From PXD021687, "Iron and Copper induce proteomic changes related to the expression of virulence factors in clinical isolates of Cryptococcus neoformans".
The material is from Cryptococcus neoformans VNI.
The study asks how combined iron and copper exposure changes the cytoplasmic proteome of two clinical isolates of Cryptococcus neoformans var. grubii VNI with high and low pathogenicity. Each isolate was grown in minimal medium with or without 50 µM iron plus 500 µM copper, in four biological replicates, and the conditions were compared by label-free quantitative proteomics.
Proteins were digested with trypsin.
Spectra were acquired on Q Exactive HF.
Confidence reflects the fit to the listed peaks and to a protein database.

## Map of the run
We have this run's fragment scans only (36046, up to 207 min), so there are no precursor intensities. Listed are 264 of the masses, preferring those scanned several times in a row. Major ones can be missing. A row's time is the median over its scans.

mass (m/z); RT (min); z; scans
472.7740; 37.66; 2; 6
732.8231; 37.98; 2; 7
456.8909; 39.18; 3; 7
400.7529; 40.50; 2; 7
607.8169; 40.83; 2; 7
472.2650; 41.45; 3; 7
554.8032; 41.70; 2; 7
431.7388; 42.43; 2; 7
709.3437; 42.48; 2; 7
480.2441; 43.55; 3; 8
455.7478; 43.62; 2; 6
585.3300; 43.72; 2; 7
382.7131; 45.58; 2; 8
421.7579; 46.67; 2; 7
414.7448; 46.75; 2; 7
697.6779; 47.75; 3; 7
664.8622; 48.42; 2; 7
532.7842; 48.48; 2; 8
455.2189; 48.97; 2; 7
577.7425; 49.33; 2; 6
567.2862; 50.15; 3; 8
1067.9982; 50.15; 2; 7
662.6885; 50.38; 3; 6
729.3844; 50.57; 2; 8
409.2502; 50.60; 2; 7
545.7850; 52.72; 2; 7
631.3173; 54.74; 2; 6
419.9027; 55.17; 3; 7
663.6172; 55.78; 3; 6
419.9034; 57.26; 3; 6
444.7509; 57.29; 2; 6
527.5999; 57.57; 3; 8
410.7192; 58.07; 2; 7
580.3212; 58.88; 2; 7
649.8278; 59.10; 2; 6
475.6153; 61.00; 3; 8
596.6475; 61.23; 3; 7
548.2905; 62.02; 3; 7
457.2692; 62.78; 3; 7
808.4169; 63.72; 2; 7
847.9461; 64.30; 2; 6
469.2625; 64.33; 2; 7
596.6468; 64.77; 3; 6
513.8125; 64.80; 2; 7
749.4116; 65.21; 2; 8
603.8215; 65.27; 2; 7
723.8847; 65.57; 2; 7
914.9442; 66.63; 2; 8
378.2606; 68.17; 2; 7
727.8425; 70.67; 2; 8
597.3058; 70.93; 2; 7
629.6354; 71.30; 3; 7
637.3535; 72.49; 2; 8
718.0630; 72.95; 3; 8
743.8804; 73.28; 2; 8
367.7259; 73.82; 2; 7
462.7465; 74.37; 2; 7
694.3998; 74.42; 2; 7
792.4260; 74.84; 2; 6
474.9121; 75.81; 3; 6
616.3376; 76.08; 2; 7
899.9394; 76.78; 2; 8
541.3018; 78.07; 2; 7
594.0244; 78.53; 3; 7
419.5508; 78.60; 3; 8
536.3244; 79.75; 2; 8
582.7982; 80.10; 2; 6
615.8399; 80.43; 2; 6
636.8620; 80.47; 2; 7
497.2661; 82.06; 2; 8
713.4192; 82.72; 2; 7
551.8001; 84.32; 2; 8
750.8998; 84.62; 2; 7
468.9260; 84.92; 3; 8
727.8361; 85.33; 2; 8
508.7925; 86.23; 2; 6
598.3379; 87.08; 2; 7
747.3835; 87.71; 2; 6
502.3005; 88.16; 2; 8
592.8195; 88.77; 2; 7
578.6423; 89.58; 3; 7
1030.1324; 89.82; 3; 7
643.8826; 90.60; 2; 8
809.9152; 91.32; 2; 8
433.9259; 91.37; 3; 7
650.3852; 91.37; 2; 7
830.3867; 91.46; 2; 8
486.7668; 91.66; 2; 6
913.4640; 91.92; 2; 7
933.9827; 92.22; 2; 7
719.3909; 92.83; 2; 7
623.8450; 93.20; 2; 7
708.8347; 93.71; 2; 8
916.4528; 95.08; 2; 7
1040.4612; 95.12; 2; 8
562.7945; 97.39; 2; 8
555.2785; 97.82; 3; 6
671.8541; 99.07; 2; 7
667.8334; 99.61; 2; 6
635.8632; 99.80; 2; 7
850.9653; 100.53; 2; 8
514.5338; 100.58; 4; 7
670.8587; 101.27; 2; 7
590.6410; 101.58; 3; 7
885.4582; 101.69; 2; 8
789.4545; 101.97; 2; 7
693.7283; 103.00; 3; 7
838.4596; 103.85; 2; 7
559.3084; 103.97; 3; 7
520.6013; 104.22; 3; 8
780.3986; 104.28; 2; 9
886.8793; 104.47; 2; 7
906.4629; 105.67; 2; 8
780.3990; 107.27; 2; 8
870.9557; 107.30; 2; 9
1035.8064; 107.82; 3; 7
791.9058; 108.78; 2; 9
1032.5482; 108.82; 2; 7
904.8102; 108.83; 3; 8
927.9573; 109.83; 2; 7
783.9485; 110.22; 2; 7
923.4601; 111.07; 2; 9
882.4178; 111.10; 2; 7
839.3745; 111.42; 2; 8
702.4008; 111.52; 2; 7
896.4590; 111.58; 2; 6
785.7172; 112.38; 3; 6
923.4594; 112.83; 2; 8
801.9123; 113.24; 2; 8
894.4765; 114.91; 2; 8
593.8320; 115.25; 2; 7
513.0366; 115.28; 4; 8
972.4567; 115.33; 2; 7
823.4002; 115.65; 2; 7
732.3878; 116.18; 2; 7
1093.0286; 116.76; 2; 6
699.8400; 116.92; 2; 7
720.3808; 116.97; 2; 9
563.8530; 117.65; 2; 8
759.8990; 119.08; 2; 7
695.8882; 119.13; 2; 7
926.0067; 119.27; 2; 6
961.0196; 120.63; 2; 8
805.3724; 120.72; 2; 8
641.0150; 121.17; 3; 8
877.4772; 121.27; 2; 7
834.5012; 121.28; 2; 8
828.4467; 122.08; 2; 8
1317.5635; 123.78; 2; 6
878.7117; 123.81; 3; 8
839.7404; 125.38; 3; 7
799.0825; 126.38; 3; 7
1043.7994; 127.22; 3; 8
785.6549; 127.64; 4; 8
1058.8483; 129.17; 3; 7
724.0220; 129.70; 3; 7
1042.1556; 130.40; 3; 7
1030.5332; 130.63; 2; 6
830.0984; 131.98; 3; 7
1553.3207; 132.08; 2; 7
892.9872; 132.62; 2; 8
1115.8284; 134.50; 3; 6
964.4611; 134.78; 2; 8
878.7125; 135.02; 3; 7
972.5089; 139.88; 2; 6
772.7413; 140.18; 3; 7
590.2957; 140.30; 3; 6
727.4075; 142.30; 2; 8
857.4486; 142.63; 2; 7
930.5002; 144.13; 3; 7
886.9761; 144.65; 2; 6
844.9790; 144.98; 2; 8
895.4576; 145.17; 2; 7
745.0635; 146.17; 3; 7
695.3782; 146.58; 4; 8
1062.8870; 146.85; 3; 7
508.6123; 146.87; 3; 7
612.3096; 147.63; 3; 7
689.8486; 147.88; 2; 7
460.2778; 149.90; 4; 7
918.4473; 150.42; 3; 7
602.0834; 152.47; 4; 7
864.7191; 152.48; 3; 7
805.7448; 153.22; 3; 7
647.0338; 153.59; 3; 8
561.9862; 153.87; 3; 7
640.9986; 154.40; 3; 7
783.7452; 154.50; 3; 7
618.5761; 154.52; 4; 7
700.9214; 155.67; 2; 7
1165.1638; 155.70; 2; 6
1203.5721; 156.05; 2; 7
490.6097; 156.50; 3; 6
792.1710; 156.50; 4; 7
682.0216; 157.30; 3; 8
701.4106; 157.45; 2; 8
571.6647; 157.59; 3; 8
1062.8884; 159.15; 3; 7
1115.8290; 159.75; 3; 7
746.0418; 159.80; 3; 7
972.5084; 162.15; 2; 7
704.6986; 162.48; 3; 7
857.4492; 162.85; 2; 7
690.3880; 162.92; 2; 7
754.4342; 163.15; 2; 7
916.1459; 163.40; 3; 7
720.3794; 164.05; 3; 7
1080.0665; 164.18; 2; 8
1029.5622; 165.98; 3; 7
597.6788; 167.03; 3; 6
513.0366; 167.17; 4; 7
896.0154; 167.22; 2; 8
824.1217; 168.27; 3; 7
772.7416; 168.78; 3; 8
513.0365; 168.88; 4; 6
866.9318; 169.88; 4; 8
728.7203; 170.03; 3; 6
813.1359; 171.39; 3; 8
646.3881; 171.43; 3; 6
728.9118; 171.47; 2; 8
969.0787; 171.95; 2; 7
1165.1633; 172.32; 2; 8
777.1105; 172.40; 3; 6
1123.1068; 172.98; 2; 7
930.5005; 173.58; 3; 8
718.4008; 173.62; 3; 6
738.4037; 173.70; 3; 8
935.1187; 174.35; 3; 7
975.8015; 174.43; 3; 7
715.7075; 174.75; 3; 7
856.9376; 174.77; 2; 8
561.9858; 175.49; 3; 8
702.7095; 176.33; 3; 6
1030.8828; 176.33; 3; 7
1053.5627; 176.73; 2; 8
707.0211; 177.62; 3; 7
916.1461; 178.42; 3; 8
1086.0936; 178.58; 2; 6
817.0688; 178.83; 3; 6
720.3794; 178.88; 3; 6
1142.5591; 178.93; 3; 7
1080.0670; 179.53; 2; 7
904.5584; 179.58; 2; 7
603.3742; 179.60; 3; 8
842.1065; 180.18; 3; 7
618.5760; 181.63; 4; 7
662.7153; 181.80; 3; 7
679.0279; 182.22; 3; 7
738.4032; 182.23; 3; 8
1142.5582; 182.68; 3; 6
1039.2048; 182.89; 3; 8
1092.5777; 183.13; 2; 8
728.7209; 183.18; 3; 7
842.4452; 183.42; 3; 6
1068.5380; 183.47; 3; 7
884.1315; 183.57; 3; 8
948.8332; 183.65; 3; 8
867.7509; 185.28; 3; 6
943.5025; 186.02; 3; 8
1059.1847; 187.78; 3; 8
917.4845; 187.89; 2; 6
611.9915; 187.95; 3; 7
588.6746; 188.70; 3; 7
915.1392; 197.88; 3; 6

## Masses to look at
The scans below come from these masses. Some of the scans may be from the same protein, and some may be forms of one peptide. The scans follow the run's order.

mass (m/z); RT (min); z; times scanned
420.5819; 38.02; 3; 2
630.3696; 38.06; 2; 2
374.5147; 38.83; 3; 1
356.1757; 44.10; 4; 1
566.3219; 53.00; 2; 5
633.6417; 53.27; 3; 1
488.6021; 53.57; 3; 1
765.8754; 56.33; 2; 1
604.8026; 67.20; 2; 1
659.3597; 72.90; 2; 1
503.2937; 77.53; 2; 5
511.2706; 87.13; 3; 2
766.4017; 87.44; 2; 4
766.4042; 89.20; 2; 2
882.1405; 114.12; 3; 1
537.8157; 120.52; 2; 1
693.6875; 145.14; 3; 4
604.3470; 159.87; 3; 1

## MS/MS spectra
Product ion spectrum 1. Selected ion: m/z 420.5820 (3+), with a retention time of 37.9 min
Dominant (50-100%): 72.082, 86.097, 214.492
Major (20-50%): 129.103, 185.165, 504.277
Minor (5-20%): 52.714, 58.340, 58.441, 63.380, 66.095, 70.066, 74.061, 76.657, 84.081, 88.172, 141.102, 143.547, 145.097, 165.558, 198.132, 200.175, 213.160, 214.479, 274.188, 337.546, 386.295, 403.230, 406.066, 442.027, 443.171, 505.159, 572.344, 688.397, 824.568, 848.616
Plausible peptides:
1. KTAATVAITEVR [90%]
Protein: 60S ribosomal protein L8 (CNAG_05555, J9VX05)
Assignments:
| m/z | ion |
|---|---|
| 274.188 | y2 |
| 403.230 | y3 |
| 504.277 | y4 |
| 688.397 | y6 |
| 572.344 | b6 |
| 72.082 | V immonium |
| 74.061 | T immonium |
| 84.081 | K-NH3 immonium |
| 86.097 | L/I immonium |

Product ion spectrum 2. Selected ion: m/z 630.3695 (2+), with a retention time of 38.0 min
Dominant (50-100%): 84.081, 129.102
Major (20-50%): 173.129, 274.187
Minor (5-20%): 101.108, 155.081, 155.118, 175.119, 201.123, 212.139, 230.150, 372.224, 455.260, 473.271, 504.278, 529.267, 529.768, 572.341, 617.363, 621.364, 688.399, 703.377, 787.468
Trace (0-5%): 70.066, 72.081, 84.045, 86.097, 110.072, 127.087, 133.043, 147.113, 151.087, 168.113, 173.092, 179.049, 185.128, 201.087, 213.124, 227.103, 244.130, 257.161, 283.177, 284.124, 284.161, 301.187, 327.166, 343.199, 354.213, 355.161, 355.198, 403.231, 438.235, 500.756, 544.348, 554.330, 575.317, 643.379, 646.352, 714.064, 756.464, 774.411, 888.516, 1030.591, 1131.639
Same neutral mass as scan 1, at another charge and at about the same time. The peaks in common include scan 1's b6, y2, y3, y4 and y6.
Plausible peptides:
1. KTAATVAITEVR [99%]
Protein: 60S ribosomal protein L8 (CNAG_05555, J9VX05)
Assignments:
| m/z | ion |
|---|---|
| 175.119 | y1 |
| 274.187 | y2 |
| 403.231 | y3 |
| 504.278 | y4 |
| 617.363 | y5 |
| 688.399 | y6 |
| 787.468 | y7 |
| 888.516 | y8 |
| 1030.591 | y10 |
| 1131.639 | y11 |
| 230.150 | b2 |
| 301.187 | b3 |
| 372.224 | b4 |
| 473.271 | b5 |
| 572.341 | b6 |
| 643.379 | b7 |
| 756.464 | b8 |
| 257.161 | y2-NH3 |
| 212.139 | b2-H2O |
| 213.124 | b2-NH3 |
| 283.177 | b3-H2O |
| 284.161 | b3-NH3 |
| 354.213 | b4-H2O |
| 355.198 | b4-NH3 |
| 455.260 | b5-H2O |
| 554.330 | b6-H2O |
| 101.108 | a1 |
| 544.348 | a6 |
| 621.364 | precursor-H2O 2+ |
| 155.081 | int(TA-H2O) |
| 173.092 | int(TA) |
| 173.129 | int(TV-CO) |
| 185.128 | int(AI) |
| 201.123 | int(TV) |
| 244.130 | int(TAA) |
| 343.199 | int(AATV) |
| 72.081 | V immonium |
| 84.045 | E-H2O immonium |
| 84.081 | K-NH3 immonium |
| 86.097 | L/I immonium |

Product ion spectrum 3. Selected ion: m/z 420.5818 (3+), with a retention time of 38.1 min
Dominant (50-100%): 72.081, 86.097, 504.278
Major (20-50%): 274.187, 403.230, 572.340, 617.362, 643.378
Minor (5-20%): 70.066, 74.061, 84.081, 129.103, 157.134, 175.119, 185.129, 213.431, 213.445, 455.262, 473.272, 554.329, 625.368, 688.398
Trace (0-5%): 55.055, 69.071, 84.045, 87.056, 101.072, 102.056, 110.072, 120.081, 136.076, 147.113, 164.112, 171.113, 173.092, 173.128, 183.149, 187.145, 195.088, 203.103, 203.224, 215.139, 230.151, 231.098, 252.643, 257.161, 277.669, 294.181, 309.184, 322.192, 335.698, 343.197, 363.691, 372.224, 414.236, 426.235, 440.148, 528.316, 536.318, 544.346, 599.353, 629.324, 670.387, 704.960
Same precursor as scan 1 and at about the same time. Recurring here: that scan's b6, y2, y3, y4 and y6.
Plausible peptides:
1. KTAATVAITEVR [99%]
Protein: 60S ribosomal protein L8 (CNAG_05555, J9VX05)
Assignments:
| m/z | ion |
|---|---|
| 175.119 | y1 |
| 274.187 | y2 |
| 403.230 | y3 |
| 504.278 | y4 |
| 252.643 | y4 2+ |
| 617.362 | y5 |
| 309.184 | y5 2+ |
| 688.398 | y6 |
| 230.151 | b2 |
| 372.224 | b4 |
| 473.272 | b5 |
| 572.340 | b6 |
| 643.378 | b7 |
| 322.192 | b7 2+ |
| 257.161 | y2-NH3 |
| 599.353 | y5-H2O |
| 670.387 | y6-H2O |
| 335.698 | y6-H2O 2+ |
| 455.262 | b5-H2O |
| 554.329 | b6-H2O |
| 277.669 | b6-H2O 2+ |
| 625.368 | b7-H2O |
| 544.346 | a6 |
| 157.134 | int(AI-CO) |
| 171.113 | int(VA) |
| 173.092 | int(TA) |
| 185.129 | int(AI) |
| 187.145 | int(IT-CO) |
| 203.103 | int(TE-CO) |
| 215.139 | int(IT) |
| 231.098 | int(TE) |
| 343.197 | int(AATV) |
| 72.081 | V immonium |
| 74.061 | T immonium |
| 84.045 | E-H2O immonium |
| 84.081 | K-NH3 immonium |
| 86.097 | L/I immonium |
| 102.056 | E immonium |

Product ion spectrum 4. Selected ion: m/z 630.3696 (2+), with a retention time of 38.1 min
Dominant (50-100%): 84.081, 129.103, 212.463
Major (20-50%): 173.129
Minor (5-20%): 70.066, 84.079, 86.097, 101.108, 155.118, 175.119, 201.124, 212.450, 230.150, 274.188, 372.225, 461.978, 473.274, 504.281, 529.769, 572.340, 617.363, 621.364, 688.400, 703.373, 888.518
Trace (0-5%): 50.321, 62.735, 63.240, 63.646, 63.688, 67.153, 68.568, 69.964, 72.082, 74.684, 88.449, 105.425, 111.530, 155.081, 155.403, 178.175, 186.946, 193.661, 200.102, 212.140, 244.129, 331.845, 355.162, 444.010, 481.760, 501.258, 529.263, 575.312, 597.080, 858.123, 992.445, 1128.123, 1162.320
Same precursor as scan 2 and at about the same time. Shared peaks include that scan's b5, b6, y1, y2, y4, y5, y6 and y8.
Plausible peptides:
1. KTAATVAITEVR [99%]
Protein: 60S ribosomal protein L8 (CNAG_05555, J9VX05)
Assignments:
| m/z | ion |
|---|---|
| 175.119 | y1 |
| 274.188 | y2 |
| 504.281 | y4 |
| 617.363 | y5 |
| 688.400 | y6 |
| 888.518 | y8 |
| 230.150 | b2 |
| 372.225 | b4 |
| 473.274 | b5 |
| 572.340 | b6 |
| 212.140 | b2-H2O |
| 101.108 | a1 |
| 621.364 | precursor-H2O 2+ |
| 244.129 | int(TAA) |
| 72.082 | V immonium |
| 84.081 | K-NH3 immonium |
| 86.097 | L/I immonium |

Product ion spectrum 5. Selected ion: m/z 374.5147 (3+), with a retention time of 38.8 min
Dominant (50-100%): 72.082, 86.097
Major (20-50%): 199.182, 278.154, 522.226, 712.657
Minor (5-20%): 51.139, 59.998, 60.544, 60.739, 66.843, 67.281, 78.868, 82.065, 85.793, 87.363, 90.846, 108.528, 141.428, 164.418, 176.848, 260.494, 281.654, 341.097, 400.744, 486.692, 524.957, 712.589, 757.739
Plausible peptides: not identified

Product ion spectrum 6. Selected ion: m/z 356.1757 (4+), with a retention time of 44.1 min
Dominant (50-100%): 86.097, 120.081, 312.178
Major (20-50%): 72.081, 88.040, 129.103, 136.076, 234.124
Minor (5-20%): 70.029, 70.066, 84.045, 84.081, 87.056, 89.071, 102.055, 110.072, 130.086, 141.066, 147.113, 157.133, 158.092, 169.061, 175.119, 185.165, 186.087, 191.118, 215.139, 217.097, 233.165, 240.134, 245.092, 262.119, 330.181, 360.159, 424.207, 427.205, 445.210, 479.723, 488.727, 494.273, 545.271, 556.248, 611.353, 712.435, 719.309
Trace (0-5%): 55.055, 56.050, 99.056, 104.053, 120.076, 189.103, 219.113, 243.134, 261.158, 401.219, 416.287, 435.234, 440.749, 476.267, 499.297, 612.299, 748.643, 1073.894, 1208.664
Plausible peptides:
1. ANFLEKYEDHR [99%]
Protein: 60S ribosomal protein L8 (CNAG_05555, J9VX05)
Assignments:
| m/z | ion |
|---|---|
| 175.119 | y1 |
| 312.178 | y2 |
| 427.205 | y3 |
| 556.248 | y4 |
| 719.309 | y5 |
| 360.159 | y5 2+ |
| 424.207 | y6 2+ |
| 488.727 | y7 2+ |
| 545.271 | y8 2+ |
| 186.087 | b2 |
| 479.723 | y7-H2O 2+ |
| 169.061 | b2-NH3 |
| 158.092 | a2 |
| 215.139 | int(LE-CO) |
| 233.165 | int(FL-CO) |
| 234.124 | int(NF-CO) |
| 243.134 | int(LE) |
| 261.158 | int(FL) |
| 262.119 | int(NF) |
| 84.045 | E-H2O immonium |
| 84.081 | K-NH3 immonium |
| 86.097 | L/I immonium |
| 87.056 | N immonium |
| 88.040 | D immonium |
| 102.055 | E immonium |
| 110.072 | H immonium |
| 120.081 | F immonium |
| 136.076 | Y immonium |

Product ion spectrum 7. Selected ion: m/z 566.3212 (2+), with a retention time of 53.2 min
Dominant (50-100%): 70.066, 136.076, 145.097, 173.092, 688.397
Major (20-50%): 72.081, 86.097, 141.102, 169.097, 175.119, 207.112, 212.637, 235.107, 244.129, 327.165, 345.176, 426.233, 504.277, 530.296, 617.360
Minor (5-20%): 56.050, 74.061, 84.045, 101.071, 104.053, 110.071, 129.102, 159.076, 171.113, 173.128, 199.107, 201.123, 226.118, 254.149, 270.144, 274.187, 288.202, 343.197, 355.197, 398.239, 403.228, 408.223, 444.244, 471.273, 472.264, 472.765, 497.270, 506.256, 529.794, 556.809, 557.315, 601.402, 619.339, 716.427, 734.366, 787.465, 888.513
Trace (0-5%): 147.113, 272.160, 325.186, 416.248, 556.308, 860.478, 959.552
Against scan 3, the neutral mass is about 128.10 Da lighter. Recurring here: scan 3's y1, y2, y3, y4, y5 and y6. Moved by the same mass: that scan's b4 to 244.129 (b3 here), b5 to 345.176 (b4 here), b6 to 444.244 (b5 here).
Plausible peptides:
1. TAATVAITEVR [99%]
Protein: 60S ribosomal protein L8 (CNAG_05555, J9VX05)
Assignments:
| m/z | ion |
|---|---|
| 175.119 | y1 |
| 274.187 | y2 |
| 403.228 | y3 |
| 504.277 | y4 |
| 617.360 | y5 |
| 688.397 | y6 |
| 787.465 | y7 |
| 888.513 | y8 |
| 959.552 | y9 |
| 173.092 | b2 |
| 244.129 | b3 |
| 345.176 | b4 |
| 444.244 | b5 |
| 471.273 | y9-H2O 2+ |
| 226.118 | b3-H2O |
| 327.165 | b4-H2O |
| 426.233 | b5-H2O |
| 497.270 | b6-H2O |
| 74.061 | a1 |
| 145.097 | a2 |
| 416.248 | a5 |
| 557.315 | precursor-H2O 2+ |
| 171.113 | int(VA) |
| 173.128 | int(TV-CO) |
| 201.123 | int(TV) |
| 254.149 | int(ATV-H2O) |
| 272.160 | int(ATV) |
| 343.197 | int(AATV) |
| 72.081 | V immonium |
| 84.045 | E-H2O immonium |
| 86.097 | L/I immonium |

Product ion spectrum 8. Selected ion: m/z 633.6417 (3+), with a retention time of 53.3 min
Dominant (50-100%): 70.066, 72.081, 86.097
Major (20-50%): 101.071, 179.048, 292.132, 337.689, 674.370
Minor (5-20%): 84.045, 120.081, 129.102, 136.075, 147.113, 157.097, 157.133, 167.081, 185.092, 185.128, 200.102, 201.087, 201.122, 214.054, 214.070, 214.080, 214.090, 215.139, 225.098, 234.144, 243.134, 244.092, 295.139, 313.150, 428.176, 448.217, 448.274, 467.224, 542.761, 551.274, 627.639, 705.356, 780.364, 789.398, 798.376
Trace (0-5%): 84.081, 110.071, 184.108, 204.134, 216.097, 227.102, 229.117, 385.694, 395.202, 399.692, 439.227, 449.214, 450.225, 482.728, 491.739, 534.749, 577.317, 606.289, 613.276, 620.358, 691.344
Plausible peptides:
1. IESHPSFPSQDPETISK [99%]
Protein: aromatic-amino-acid transaminase (CNAG_06555, J9VVV6)
Assignments:
| m/z | ion |
|---|---|
| 147.113 | y1 |
| 234.144 | y2 |
| 448.274 | y4 |
| 577.317 | y5 |
| 674.370 | y6 |
| 337.689 | y6 2+ |
| 789.398 | y7 |
| 395.202 | y7 2+ |
| 551.274 | y10 2+ |
| 243.134 | b2 |
| 467.224 | b4 |
| 798.376 | b7 |
| 399.692 | b7 2+ |
| 448.217 | b8 2+ |
| 491.739 | b9 2+ |
| 613.276 | b11 2+ |
| 129.102 | y1-H2O |
| 450.225 | y8-H2O 2+ |
| 542.761 | y10-NH3 2+ |
| 449.214 | b4-H2O |
| 780.364 | b7-H2O |
| 482.728 | b9-H2O 2+ |
| 215.139 | a2 |
| 439.227 | a4 |
| 627.639 | precursor-H2O 3+ |
| 157.097 | int(PS-CO) |
| 167.081 | int(PS-H2O) |
| 185.092 | int(PS) |
| 201.122 | int(IS) |
| 216.097 | int(SQ) |
| 225.098 | int(SH) |
| 227.102 | int(PE) |
| 244.092 | int(QD) |
| 295.139 | int(PSQ-H2O) |
| 313.150 | int(PSQ) |
| 428.176 | int(PSQD) |
| 70.066 | P immonium |
| 84.045 | E-H2O immonium |
| 84.081 | K-NH3 immonium |
| 86.097 | L/I immonium |
| 101.071 | Q immonium |
| 110.071 | H immonium |
| 120.081 | F immonium |

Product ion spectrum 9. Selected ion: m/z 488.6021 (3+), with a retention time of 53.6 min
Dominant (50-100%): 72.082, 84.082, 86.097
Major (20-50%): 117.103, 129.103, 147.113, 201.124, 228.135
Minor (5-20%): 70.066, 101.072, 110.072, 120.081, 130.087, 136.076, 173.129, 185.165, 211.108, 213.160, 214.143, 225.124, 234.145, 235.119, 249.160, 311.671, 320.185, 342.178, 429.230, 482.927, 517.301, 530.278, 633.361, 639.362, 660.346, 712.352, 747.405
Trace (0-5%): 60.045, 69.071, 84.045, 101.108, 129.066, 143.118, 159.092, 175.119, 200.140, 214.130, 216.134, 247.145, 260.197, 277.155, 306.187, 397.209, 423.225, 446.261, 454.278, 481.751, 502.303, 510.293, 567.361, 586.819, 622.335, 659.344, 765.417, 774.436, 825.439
Plausible peptides:
1. KYIPHISDIYSK [99%]
Protein: aromatic-amino-acid transaminase (CNAG_06555, J9VVV6)
Assignments:
| m/z | ion |
|---|---|
| 147.113 | y1 |
| 234.145 | y2 |
| 397.209 | y3 |
| 510.293 | y4 |
| 712.352 | y6 |
| 825.439 | y7 |
| 481.751 | y8 2+ |
| 530.278 | y9 2+ |
| 586.819 | y10 2+ |
| 502.303 | b4 |
| 639.362 | b5 |
| 320.185 | b5 2+ |
| 659.344 | b11 2+ |
| 129.103 | y1-H2O |
| 130.087 | y1-NH3 |
| 216.134 | y2-H2O |
| 622.335 | b5-NH3 |
| 311.671 | b5-NH3 2+ |
| 101.108 | a1 |
| 482.927 | precursor-NH3 3+ |
| 60.045 | S immonium |
| 70.066 | P immonium |
| 84.082 | K-NH3 immonium |
| 86.097 | L/I immonium |
| 110.072 | H immonium |
| 136.076 | Y immonium |
Likely co-fragmented peptide: VQNPLFEK, charge 2, m/z 487.77; its peaks: b2 228.135, b3 342.178, y3 423.225, y5 633.361, y6 747.405

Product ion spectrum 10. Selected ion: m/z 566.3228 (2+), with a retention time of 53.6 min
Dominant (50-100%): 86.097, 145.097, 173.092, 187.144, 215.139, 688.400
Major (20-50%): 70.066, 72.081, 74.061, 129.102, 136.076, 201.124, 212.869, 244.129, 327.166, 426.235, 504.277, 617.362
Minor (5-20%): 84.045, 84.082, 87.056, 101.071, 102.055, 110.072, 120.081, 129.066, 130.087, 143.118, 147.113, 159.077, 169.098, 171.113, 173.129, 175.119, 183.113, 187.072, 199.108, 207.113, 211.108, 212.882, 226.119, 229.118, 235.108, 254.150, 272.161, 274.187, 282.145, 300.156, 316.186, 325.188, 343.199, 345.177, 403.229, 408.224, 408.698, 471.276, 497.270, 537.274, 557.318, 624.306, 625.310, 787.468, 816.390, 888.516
The same precursor as scan 7 and at about the same time. The peaks in common include that scan's y1, y2, y3, y4, y5, y6, y7 and y8.
Plausible peptides:
1. TAATVAITEVR [99%]
Protein: 60S ribosomal protein L8 (CNAG_05555, J9VX05)
Assignments:
| m/z | ion |
|---|---|
| 175.119 | y1 |
| 274.187 | y2 |
| 403.229 | y3 |
| 504.277 | y4 |
| 617.362 | y5 |
| 688.400 | y6 |
| 787.468 | y7 |
| 888.516 | y8 |
| 173.092 | b2 |
| 244.129 | b3 |
| 345.177 | b4 |
| 471.276 | y9-H2O 2+ |
| 226.119 | b3-H2O |
| 327.166 | b4-H2O |
| 426.235 | b5-H2O |
| 497.270 | b6-H2O |
| 74.061 | a1 |
| 145.097 | a2 |
| 557.318 | precursor-H2O 2+ |
| 143.118 | int(VA-CO) |
| 171.113 | int(VA) |
| 173.129 | int(TV-CO) |
| 183.113 | int(TV-H2O) |
| 187.144 | int(IT-CO) |
| 201.124 | int(TV) |
| 211.108 | int(EV-H2O) |
| 215.139 | int(IT) |
| 229.118 | int(EV) |
| 254.150 | int(ATV-H2O) |
| 272.161 | int(ATV) |
| 343.199 | int(AATV) |
| 72.081 | V immonium |
| 84.045 | E-H2O immonium |
| 86.097 | L/I immonium |
| 102.055 | E immonium |

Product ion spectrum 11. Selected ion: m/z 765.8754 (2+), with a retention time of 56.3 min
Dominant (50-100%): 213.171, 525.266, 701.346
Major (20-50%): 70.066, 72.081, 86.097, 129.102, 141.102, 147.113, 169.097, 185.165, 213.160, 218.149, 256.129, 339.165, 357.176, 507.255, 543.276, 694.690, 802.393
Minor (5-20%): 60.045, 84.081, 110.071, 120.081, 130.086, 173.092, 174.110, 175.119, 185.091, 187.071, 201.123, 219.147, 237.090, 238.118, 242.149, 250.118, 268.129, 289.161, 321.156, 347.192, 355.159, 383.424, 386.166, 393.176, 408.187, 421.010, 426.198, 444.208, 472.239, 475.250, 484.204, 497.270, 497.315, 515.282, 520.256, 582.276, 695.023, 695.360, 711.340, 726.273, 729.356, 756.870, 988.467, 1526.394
Plausible peptides:
1. APSTSVWTPEQEAK [98%]
Protein: aromatic-amino-acid transaminase (CNAG_06555, J9VVV6)
Assignments:
| m/z | ion |
|---|---|
| 147.113 | y1 |
| 218.149 | y2 |
| 347.192 | y3 |
| 475.250 | y4 |
| 701.346 | y6 |
| 802.393 | y7 |
| 988.467 | y8 |
| 169.097 | b2 |
| 256.129 | b3 |
| 357.176 | b4 |
| 444.208 | b5 |
| 543.276 | b6 |
| 729.356 | b7 |
| 129.102 | y1-H2O |
| 130.086 | y1-NH3 |
| 201.123 | y2-NH3 |
| 238.118 | b3-H2O |
| 339.165 | b4-H2O |
| 426.198 | b5-H2O |
| 525.266 | b6-H2O |
| 711.340 | b7-H2O |
| 141.102 | a2 |
| 515.282 | a6 |
| 756.870 | precursor-H2O 2+ |
| 185.091 | int(PS) |
| 355.159 | int(PEQ) |
| 472.239 | int(PSTSV) |
| 484.204 | int(PEQE) |
| 60.045 | S immonium |
| 70.066 | P immonium |
| 72.081 | V immonium |
| 84.081 | K-NH3 immonium |

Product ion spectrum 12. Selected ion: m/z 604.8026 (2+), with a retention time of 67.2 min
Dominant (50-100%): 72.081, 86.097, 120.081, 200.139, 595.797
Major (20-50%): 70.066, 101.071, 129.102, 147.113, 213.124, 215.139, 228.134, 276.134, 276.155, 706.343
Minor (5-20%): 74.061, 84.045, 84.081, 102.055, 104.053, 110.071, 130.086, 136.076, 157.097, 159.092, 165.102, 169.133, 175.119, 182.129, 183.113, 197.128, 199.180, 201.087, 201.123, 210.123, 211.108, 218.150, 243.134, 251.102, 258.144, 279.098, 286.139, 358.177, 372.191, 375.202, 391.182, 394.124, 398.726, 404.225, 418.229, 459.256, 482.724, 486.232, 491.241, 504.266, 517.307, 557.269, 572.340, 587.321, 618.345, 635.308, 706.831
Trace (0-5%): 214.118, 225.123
Plausible peptides:
1. QVFQAMIDEK [99%]
Protein: aromatic-amino-acid transaminase (CNAG_06555, J9VVV6)
Assignments:
| m/z | ion |
|---|---|
| 147.113 | y1 |
| 276.155 | y2 |
| 391.182 | y3 |
| 504.266 | y4 |
| 635.308 | y5 |
| 706.343 | y6 |
| 491.241 | y8 2+ |
| 228.134 | b2 |
| 375.202 | b3 |
| 129.102 | y1-H2O |
| 130.086 | y1-NH3 |
| 258.144 | y2-H2O |
| 482.724 | y8-NH3 2+ |
| 210.123 | b2-H2O |
| 211.108 | b2-NH3 |
| 358.177 | b3-NH3 |
| 486.232 | b4-NH3 |
| 557.269 | b5-NH3 |
| 101.071 | a1 |
| 200.139 | a2 |
| 595.797 | precursor-H2O 2+ |
| 276.134 | int(FQ) |
| 72.081 | V immonium |
| 84.045 | E-H2O immonium |
| 84.081 | K-NH3 immonium |
| 86.097 | L/I immonium |
| 102.055 | E immonium |
| 104.053 | M immonium |
| 120.081 | F immonium |

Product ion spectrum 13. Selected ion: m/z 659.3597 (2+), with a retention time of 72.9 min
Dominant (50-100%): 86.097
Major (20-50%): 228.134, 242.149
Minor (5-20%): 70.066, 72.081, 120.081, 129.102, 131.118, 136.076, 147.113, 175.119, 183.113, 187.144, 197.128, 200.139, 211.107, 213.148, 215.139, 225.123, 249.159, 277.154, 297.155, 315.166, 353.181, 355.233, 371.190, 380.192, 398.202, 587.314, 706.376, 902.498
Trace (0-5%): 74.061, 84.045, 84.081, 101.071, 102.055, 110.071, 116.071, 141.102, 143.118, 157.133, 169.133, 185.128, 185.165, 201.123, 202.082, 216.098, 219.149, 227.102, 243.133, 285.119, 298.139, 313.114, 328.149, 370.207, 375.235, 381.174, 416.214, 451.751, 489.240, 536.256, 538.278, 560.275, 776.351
Plausible peptides:
1. INSTPVPVDFTK [40%]
Protein: aromatic-amino-acid transaminase (CNAG_06555, J9VVV6), if the peptide is right
Assignments:
| m/z | ion |
|---|---|
| 147.113 | y1 |
| 706.376 | y6 |
| 902.498 | y8 |
| 451.751 | y8 2+ |
| 228.134 | b2 |
| 315.166 | b3 |
| 416.214 | b4 |
| 129.102 | y1-H2O |
| 211.107 | b2-NH3 |
| 297.155 | b3-H2O |
| 298.139 | b3-NH3 |
| 398.202 | b4-H2O |
| 200.139 | a2 |
| 169.133 | int(PV-CO) |
| 197.128 | int(PV) |
| 202.082 | int(NS) |
| 70.066 | P immonium |
| 72.081 | V immonium |
| 74.061 | T immonium |
| 84.081 | K-NH3 immonium |
| 86.097 | L/I immonium |
| 120.081 | F immonium |

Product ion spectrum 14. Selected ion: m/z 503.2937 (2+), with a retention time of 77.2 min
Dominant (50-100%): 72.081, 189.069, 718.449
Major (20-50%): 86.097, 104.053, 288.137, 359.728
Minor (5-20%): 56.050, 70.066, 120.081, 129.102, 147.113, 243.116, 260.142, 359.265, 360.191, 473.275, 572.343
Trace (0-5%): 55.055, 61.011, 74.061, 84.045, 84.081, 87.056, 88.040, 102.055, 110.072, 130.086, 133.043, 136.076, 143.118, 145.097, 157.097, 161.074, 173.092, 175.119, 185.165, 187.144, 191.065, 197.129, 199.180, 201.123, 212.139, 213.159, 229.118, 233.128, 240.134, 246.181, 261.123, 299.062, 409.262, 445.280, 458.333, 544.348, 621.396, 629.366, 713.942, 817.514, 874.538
Plausible peptides:
1. MGVPYVIVK [99%]
Protein: 60S ribosomal protein L8 (CNAG_05555, J9VX05)
Assignments:
| m/z | ion |
|---|---|
| 147.113 | y1 |
| 246.181 | y2 |
| 359.265 | y3 |
| 458.333 | y4 |
| 621.396 | y5 |
| 718.449 | y6 |
| 359.728 | y6 2+ |
| 817.514 | y7 |
| 409.262 | y7 2+ |
| 874.538 | y8 |
| 189.069 | b2 |
| 288.137 | b3 |
| 129.102 | y1-H2O |
| 130.086 | y1-NH3 |
| 161.074 | a2 |
| 260.142 | a3 |
| 157.097 | int(GV) |
| 185.165 | int(VI-CO) |
| 197.129 | int(VP) |
| 213.159 | int(VI) |
| 233.128 | int(PY-CO) |
| 261.123 | int(PY) |
| 360.191 | int(VPY) |
| 473.275 | int(PYVI) |
| 572.343 | int(PYVIV) |
| 70.066 | P immonium |
| 72.081 | V immonium |
| 84.081 | K-NH3 immonium |
| 86.097 | L/I immonium |
| 104.053 | M immonium |
| 136.076 | Y immonium |

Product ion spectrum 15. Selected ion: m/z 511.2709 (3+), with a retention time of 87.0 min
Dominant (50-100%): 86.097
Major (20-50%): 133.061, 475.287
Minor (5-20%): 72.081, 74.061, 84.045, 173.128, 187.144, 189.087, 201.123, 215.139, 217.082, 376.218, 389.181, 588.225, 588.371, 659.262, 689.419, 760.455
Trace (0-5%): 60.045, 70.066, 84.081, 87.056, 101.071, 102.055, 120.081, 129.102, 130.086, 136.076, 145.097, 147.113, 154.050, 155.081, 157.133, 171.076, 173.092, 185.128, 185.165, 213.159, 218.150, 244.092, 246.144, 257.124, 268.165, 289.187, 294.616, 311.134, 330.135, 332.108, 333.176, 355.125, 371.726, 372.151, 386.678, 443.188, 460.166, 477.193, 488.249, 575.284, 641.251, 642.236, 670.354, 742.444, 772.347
Plausible peptides:
1. SEDQQALATLVSAAK [99%]
Protein: 60S ribosomal protein L8 (CNAG_05555, J9VX05)
Assignments:
| m/z | ion |
|---|---|
| 147.113 | y1 |
| 74.061 | y1 2+ |
| 218.150 | y2 |
| 289.187 | y3 |
| 145.097 | y3 2+ |
| 376.218 | y4 |
| 475.287 | y5 |
| 588.371 | y6 |
| 689.419 | y7 |
| 760.455 | y8 |
| 217.082 | b2 |
| 332.108 | b3 |
| 460.166 | b4 |
| 588.225 | b5 |
| 659.262 | b6 |
| 772.347 | b7 |
| 129.102 | y1-H2O |
| 130.086 | y1-NH3 |
| 201.123 | y2-NH3 |
| 742.444 | y8-H2O |
| 371.726 | y8-H2O 2+ |
| 641.251 | b6-H2O |
| 642.236 | b6-NH3 |
| 60.045 | a1 |
| 189.087 | a2 |
| 155.081 | int(AT-H2O) |
| 157.133 | int(AL-CO) |
| 173.092 | int(AT) |
| 185.128 | int(AL) |
| 185.165 | int(LV-CO) |
| 187.144 | int(TL-CO) |
| 213.159 | int(LV) |
| 215.139 | int(TL) |
| 244.092 | int(DQ) |
| 257.124 | int(QQ) |
| 372.151 | int(DQQ) |
| 443.188 | int(DQQA) |
| 72.081 | V immonium |
| 84.045 | E-H2O immonium |
| 84.081 | K-NH3 immonium |
| 86.097 | L/I immonium |
| 101.071 | Q immonium |
| 102.055 | E immonium |

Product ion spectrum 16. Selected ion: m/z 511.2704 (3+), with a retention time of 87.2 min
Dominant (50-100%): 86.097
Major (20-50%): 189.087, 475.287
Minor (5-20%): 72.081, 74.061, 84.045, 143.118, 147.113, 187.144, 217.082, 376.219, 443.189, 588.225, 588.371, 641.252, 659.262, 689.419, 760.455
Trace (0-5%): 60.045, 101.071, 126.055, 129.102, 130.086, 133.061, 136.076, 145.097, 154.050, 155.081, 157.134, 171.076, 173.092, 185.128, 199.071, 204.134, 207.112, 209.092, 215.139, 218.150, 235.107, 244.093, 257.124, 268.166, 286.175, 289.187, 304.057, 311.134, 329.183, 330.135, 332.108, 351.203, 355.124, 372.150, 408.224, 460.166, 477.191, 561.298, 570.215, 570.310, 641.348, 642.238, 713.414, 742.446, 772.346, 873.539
The same precursor as scan 15 and at about the same time. Recurring here: that scan's y2, y3, y3 2+, y4, y5, y6, y7 and y8.
Plausible peptides:
1. SEDQQALATLVSAAK [99%]
Protein: 60S ribosomal protein L8 (CNAG_05555, J9VX05)
Assignments:
| m/z | ion |
|---|---|
| 147.113 | y1 |
| 74.061 | y1 2+ |
| 218.150 | y2 |
| 289.187 | y3 |
| 145.097 | y3 2+ |
| 376.219 | y4 |
| 475.287 | y5 |
| 588.371 | y6 |
| 689.419 | y7 |
| 760.455 | y8 |
| 873.539 | y9 |
| 217.082 | b2 |
| 332.108 | b3 |
| 460.166 | b4 |
| 588.225 | b5 |
| 659.262 | b6 |
| 772.346 | b7 |
| 129.102 | y1-H2O |
| 130.086 | y1-NH3 |
| 286.175 | y6-NH3 2+ |
| 742.446 | y8-H2O |
| 199.071 | b2-H2O |
| 570.215 | b5-H2O |
| 641.252 | b6-H2O |
| 642.238 | b6-NH3 |
| 60.045 | a1 |
| 189.087 | a2 |
| 155.081 | int(AT-H2O) |
| 157.134 | int(AL-CO) |
| 173.092 | int(AT) |
| 185.128 | int(AL) |
| 187.144 | int(TL-CO) |
| 215.139 | int(TL) |
| 244.093 | int(DQ) |
| 257.124 | int(QQ) |
| 329.183 | int(VSAA) |
| 372.150 | int(DQQ) |
| 443.189 | int(DQQA) |
| 72.081 | V immonium |
| 84.045 | E-H2O immonium |
| 86.097 | L/I immonium |
| 101.071 | Q immonium |

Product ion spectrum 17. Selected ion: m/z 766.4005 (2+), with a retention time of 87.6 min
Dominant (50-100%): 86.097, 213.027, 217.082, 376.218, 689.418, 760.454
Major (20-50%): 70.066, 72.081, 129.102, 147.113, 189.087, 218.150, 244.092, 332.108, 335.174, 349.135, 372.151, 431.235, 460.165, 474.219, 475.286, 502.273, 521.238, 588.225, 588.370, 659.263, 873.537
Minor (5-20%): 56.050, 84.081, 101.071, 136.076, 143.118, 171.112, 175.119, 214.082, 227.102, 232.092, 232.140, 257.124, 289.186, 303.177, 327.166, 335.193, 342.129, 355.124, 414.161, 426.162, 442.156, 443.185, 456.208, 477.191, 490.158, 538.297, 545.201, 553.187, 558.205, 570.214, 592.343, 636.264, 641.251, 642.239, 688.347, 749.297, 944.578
Same neutral mass as scan 16, in a different charge state and at about the same time. Recurring here: scan 16's y2, y3, y4, y5, y6, y7, y8 and y9.
Plausible peptides:
1. SEDQQALATLVSAAK [99%]
Protein: 60S ribosomal protein L8 (CNAG_05555, J9VX05)
Assignments:
| m/z | ion |
|---|---|
| 147.113 | y1 |
| 218.150 | y2 |
| 289.186 | y3 |
| 376.218 | y4 |
| 475.286 | y5 |
| 588.370 | y6 |
| 689.418 | y7 |
| 760.454 | y8 |
| 873.537 | y9 |
| 944.578 | y10 |
| 217.082 | b2 |
| 332.108 | b3 |
| 460.165 | b4 |
| 588.225 | b5 |
| 659.263 | b6 |
| 129.102 | y1-H2O |
| 442.156 | b4-H2O |
| 570.214 | b5-H2O |
| 641.251 | b6-H2O |
| 642.239 | b6-NH3 |
| 189.087 | a2 |
| 244.092 | int(DQ) |
| 257.124 | int(QQ) |
| 372.151 | int(DQQ) |
| 443.185 | int(DQQA) |
| 72.081 | V immonium |
| 84.081 | K-NH3 immonium |
| 86.097 | L/I immonium |
| 101.071 | Q immonium |

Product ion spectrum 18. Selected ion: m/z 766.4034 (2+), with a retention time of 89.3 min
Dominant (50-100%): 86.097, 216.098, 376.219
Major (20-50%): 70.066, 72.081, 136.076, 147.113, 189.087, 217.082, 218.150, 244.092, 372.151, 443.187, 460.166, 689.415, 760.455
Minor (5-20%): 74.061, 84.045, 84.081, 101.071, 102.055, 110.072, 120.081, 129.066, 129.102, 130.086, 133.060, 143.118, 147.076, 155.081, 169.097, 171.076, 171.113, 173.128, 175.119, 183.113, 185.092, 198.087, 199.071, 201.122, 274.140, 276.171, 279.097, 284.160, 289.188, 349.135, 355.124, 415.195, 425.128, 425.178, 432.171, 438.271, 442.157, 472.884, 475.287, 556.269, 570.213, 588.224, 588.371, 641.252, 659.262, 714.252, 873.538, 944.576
Same neutral mass as scan 15, in a different charge state, but 2 min later. Recurring here: that scan's y1, y2, y3, y4, y5, y6, y7 and y8.
Plausible peptides:
1. SEDQQALATLVSAAK [99%]
Protein: 60S ribosomal protein L8 (CNAG_05555, J9VX05)
Assignments:
| m/z | ion |
|---|---|
| 147.113 | y1 |
| 218.150 | y2 |
| 289.188 | y3 |
| 376.219 | y4 |
| 475.287 | y5 |
| 588.371 | y6 |
| 689.415 | y7 |
| 760.455 | y8 |
| 873.538 | y9 |
| 944.576 | y10 |
| 217.082 | b2 |
| 460.166 | b4 |
| 588.224 | b5 |
| 659.262 | b6 |
| 129.102 | y1-H2O |
| 130.086 | y1-NH3 |
| 201.122 | y2-NH3 |
| 199.071 | b2-H2O |
| 442.157 | b4-H2O |
| 570.213 | b5-H2O |
| 641.252 | b6-H2O |
| 189.087 | a2 |
| 432.171 | a4 |
| 216.098 | int(DQ-CO) |
| 244.092 | int(DQ) |
| 372.151 | int(DQQ) |
| 443.187 | int(DQQA) |
| 72.081 | V immonium |
| 74.061 | T immonium |
| 84.045 | E-H2O immonium |
| 84.081 | K-NH3 immonium |
| 86.097 | L/I immonium |
| 101.071 | Q immonium |
| 102.055 | E immonium |

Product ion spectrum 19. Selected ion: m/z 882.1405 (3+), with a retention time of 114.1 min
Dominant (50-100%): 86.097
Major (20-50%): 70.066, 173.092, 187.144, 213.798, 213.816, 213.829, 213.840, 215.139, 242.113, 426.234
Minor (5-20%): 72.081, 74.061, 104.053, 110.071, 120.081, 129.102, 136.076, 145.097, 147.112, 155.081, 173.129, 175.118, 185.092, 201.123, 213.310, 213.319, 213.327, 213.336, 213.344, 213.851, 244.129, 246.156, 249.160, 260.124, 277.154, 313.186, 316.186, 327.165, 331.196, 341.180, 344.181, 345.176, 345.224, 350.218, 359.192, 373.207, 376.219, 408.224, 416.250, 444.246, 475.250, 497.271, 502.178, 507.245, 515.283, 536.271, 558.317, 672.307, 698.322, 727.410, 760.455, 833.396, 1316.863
Against scan 18, this peptide measures about 1112.61 Da heavier. Shared peaks include scan 18's y1, y4 and y8.
Plausible peptides:
1. TAATVAITEVRSEDQQALATLVSAAK [90%]
Protein: 60S ribosomal protein L8 (CNAG_05555, J9VX05)
Assignments:
| m/z | ion |
|---|---|
| 147.112 | y1 |
| 74.061 | y1 2+ |
| 145.097 | y3 2+ |
| 376.219 | y4 |
| 760.455 | y8 |
| 173.092 | b2 |
| 244.129 | b3 |
| 345.176 | b4 |
| 444.246 | b5 |
| 515.283 | b6 |
| 129.102 | y1-H2O |
| 201.123 | y2-NH3 |
| 359.192 | y4-NH3 |
| 155.081 | b2-H2O |
| 327.165 | b4-H2O |
| 426.234 | b5-H2O |
| 497.271 | b6-H2O |
| 416.250 | a5 |
| 313.186 | int(QAL) |
| 344.181 | int(ITE) |
| 72.081 | V immonium |
| 86.097 | L/I immonium |

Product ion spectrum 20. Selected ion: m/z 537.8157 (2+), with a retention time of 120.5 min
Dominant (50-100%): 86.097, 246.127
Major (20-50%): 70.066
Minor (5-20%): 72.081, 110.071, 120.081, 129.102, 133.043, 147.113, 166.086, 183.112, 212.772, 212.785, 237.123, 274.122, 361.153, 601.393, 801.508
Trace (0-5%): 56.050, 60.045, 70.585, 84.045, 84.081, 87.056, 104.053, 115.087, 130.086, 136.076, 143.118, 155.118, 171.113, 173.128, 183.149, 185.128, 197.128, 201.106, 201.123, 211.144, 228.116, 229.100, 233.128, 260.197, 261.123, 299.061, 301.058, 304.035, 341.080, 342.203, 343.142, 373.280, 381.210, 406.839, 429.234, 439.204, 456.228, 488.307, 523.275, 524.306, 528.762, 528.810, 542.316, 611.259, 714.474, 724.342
Plausible peptides:
1. C[Carbamidomethyl]LSIIDLLK [99%]
Protein: aromatic-amino-acid transaminase (CNAG_06555, J9VVV6)
Assignments:
| m/z | ion |
|---|---|
| 147.113 | y1 |
| 260.197 | y2 |
| 373.280 | y3 |
| 488.307 | y4 |
| 601.393 | y5 |
| 714.474 | y6 |
| 801.508 | y7 |
| 274.122 | b2 |
| 361.153 | b3 |
| 129.102 | y1-H2O |
| 130.086 | y1-NH3 |
| 343.142 | b3-H2O |
| 456.228 | b4-H2O |
| 133.043 | a1 |
| 246.127 | a2 |
| 528.810 | precursor-H2O 2+ |
| 173.128 | int(LS-CO) |
| 183.112 | int(LS-H2O) |
| 201.123 | int(LS) |
| 342.203 | int(IID) |
| 429.234 | int(SIID) |
| 60.045 | S immonium |
| 84.081 | K-NH3 immonium |
| 86.097 | L/I immonium |

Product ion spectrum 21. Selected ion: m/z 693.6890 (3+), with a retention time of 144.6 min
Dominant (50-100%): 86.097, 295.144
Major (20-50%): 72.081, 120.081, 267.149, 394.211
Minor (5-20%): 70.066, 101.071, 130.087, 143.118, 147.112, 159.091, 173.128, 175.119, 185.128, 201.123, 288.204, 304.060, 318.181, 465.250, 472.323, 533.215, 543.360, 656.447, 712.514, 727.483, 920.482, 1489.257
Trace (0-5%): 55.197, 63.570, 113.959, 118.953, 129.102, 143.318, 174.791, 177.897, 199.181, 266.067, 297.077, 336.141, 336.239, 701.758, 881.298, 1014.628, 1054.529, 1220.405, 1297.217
Plausible peptides:
1. ESSTQC[Carbamidomethyl]PSGFSIAAIAAILR [90%]
Protein: aromatic-amino-acid transaminase (CNAG_06555, J9VVV6)
Assignments:
| m/z | ion |
|---|---|
| 175.119 | y1 |
| 288.204 | y2 |
| 472.323 | y4 |
| 543.360 | y5 |
| 656.447 | y6 |
| 727.483 | y7 |
| 533.215 | b5 |
| 70.066 | P immonium |
| 86.097 | L/I immonium |
| 101.071 | Q immonium |
| 120.081 | F immonium |

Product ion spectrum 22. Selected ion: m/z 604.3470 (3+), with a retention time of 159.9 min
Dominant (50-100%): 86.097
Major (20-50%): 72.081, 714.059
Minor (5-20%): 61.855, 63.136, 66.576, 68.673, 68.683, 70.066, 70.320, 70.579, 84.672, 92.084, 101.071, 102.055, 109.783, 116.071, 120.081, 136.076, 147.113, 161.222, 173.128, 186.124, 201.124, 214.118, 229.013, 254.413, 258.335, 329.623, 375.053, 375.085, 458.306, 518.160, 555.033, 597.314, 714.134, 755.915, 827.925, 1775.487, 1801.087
Plausible peptides: not identified

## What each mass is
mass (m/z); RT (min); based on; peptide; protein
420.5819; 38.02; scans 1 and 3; KTAATVAITEVR; 60S ribosomal protein L8 (J9VX05)
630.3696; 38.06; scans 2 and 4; KTAATVAITEVR; 60S ribosomal protein L8 (J9VX05)
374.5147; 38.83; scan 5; unknown; -
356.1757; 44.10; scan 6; ANFLEKYEDHR; 60S ribosomal protein L8 (J9VX05)
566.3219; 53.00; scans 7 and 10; TAATVAITEVR; 60S ribosomal protein L8 (J9VX05)
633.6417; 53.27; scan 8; IESHPSFPSQDPETISK; aromatic-amino-acid transaminase (J9VVV6)
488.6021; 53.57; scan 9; KYIPHISDIYSK; aromatic-amino-acid transaminase (J9VVV6)
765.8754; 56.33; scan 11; APSTSVWTPEQEAK; aromatic-amino-acid transaminase (J9VVV6)
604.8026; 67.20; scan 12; QVFQAMIDEK; aromatic-amino-acid transaminase (J9VVV6)
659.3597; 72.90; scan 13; INSTPVPVDFTK (only a guess); aromatic-amino-acid transaminase (J9VVV6), if the peptide is right
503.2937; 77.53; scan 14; MGVPYVIVK; 60S ribosomal protein L8 (J9VX05)
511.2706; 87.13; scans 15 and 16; SEDQQALATLVSAAK; 60S ribosomal protein L8 (J9VX05)
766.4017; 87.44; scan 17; SEDQQALATLVSAAK; 60S ribosomal protein L8 (J9VX05)
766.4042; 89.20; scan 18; SEDQQALATLVSAAK; 60S ribosomal protein L8 (J9VX05)
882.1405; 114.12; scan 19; TAATVAITEVRSEDQQALATLVSAAK; 60S ribosomal protein L8 (J9VX05)
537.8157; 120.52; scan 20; C[Carbamidomethyl]LSIIDLLK; aromatic-amino-acid transaminase (J9VVV6)
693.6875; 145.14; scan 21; ESSTQC[Carbamidomethyl]PSGFSIAAIAAILR; aromatic-amino-acid transaminase (J9VVV6)
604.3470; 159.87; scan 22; unknown; -

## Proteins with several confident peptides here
- Scans 1, 2, 3, 4, 6, 7, 10, 14, 15, 16, 17, 18 and 19: 6 peptides of 60S ribosomal protein L8 (CNAG_05555, J9VX05). These scans cover residues 175-183 and 195-232 of its 266 residues.
- Scans 8, 9, 11, 12, 20 and 21: 6 peptides of aromatic-amino-acid transaminase (CNAG_06555, J9VVV6). These scans cover residues 318-337, 348-359, 361-369, 394-420 and 431-444 of its 480 residues. Scan 13 may belong here too.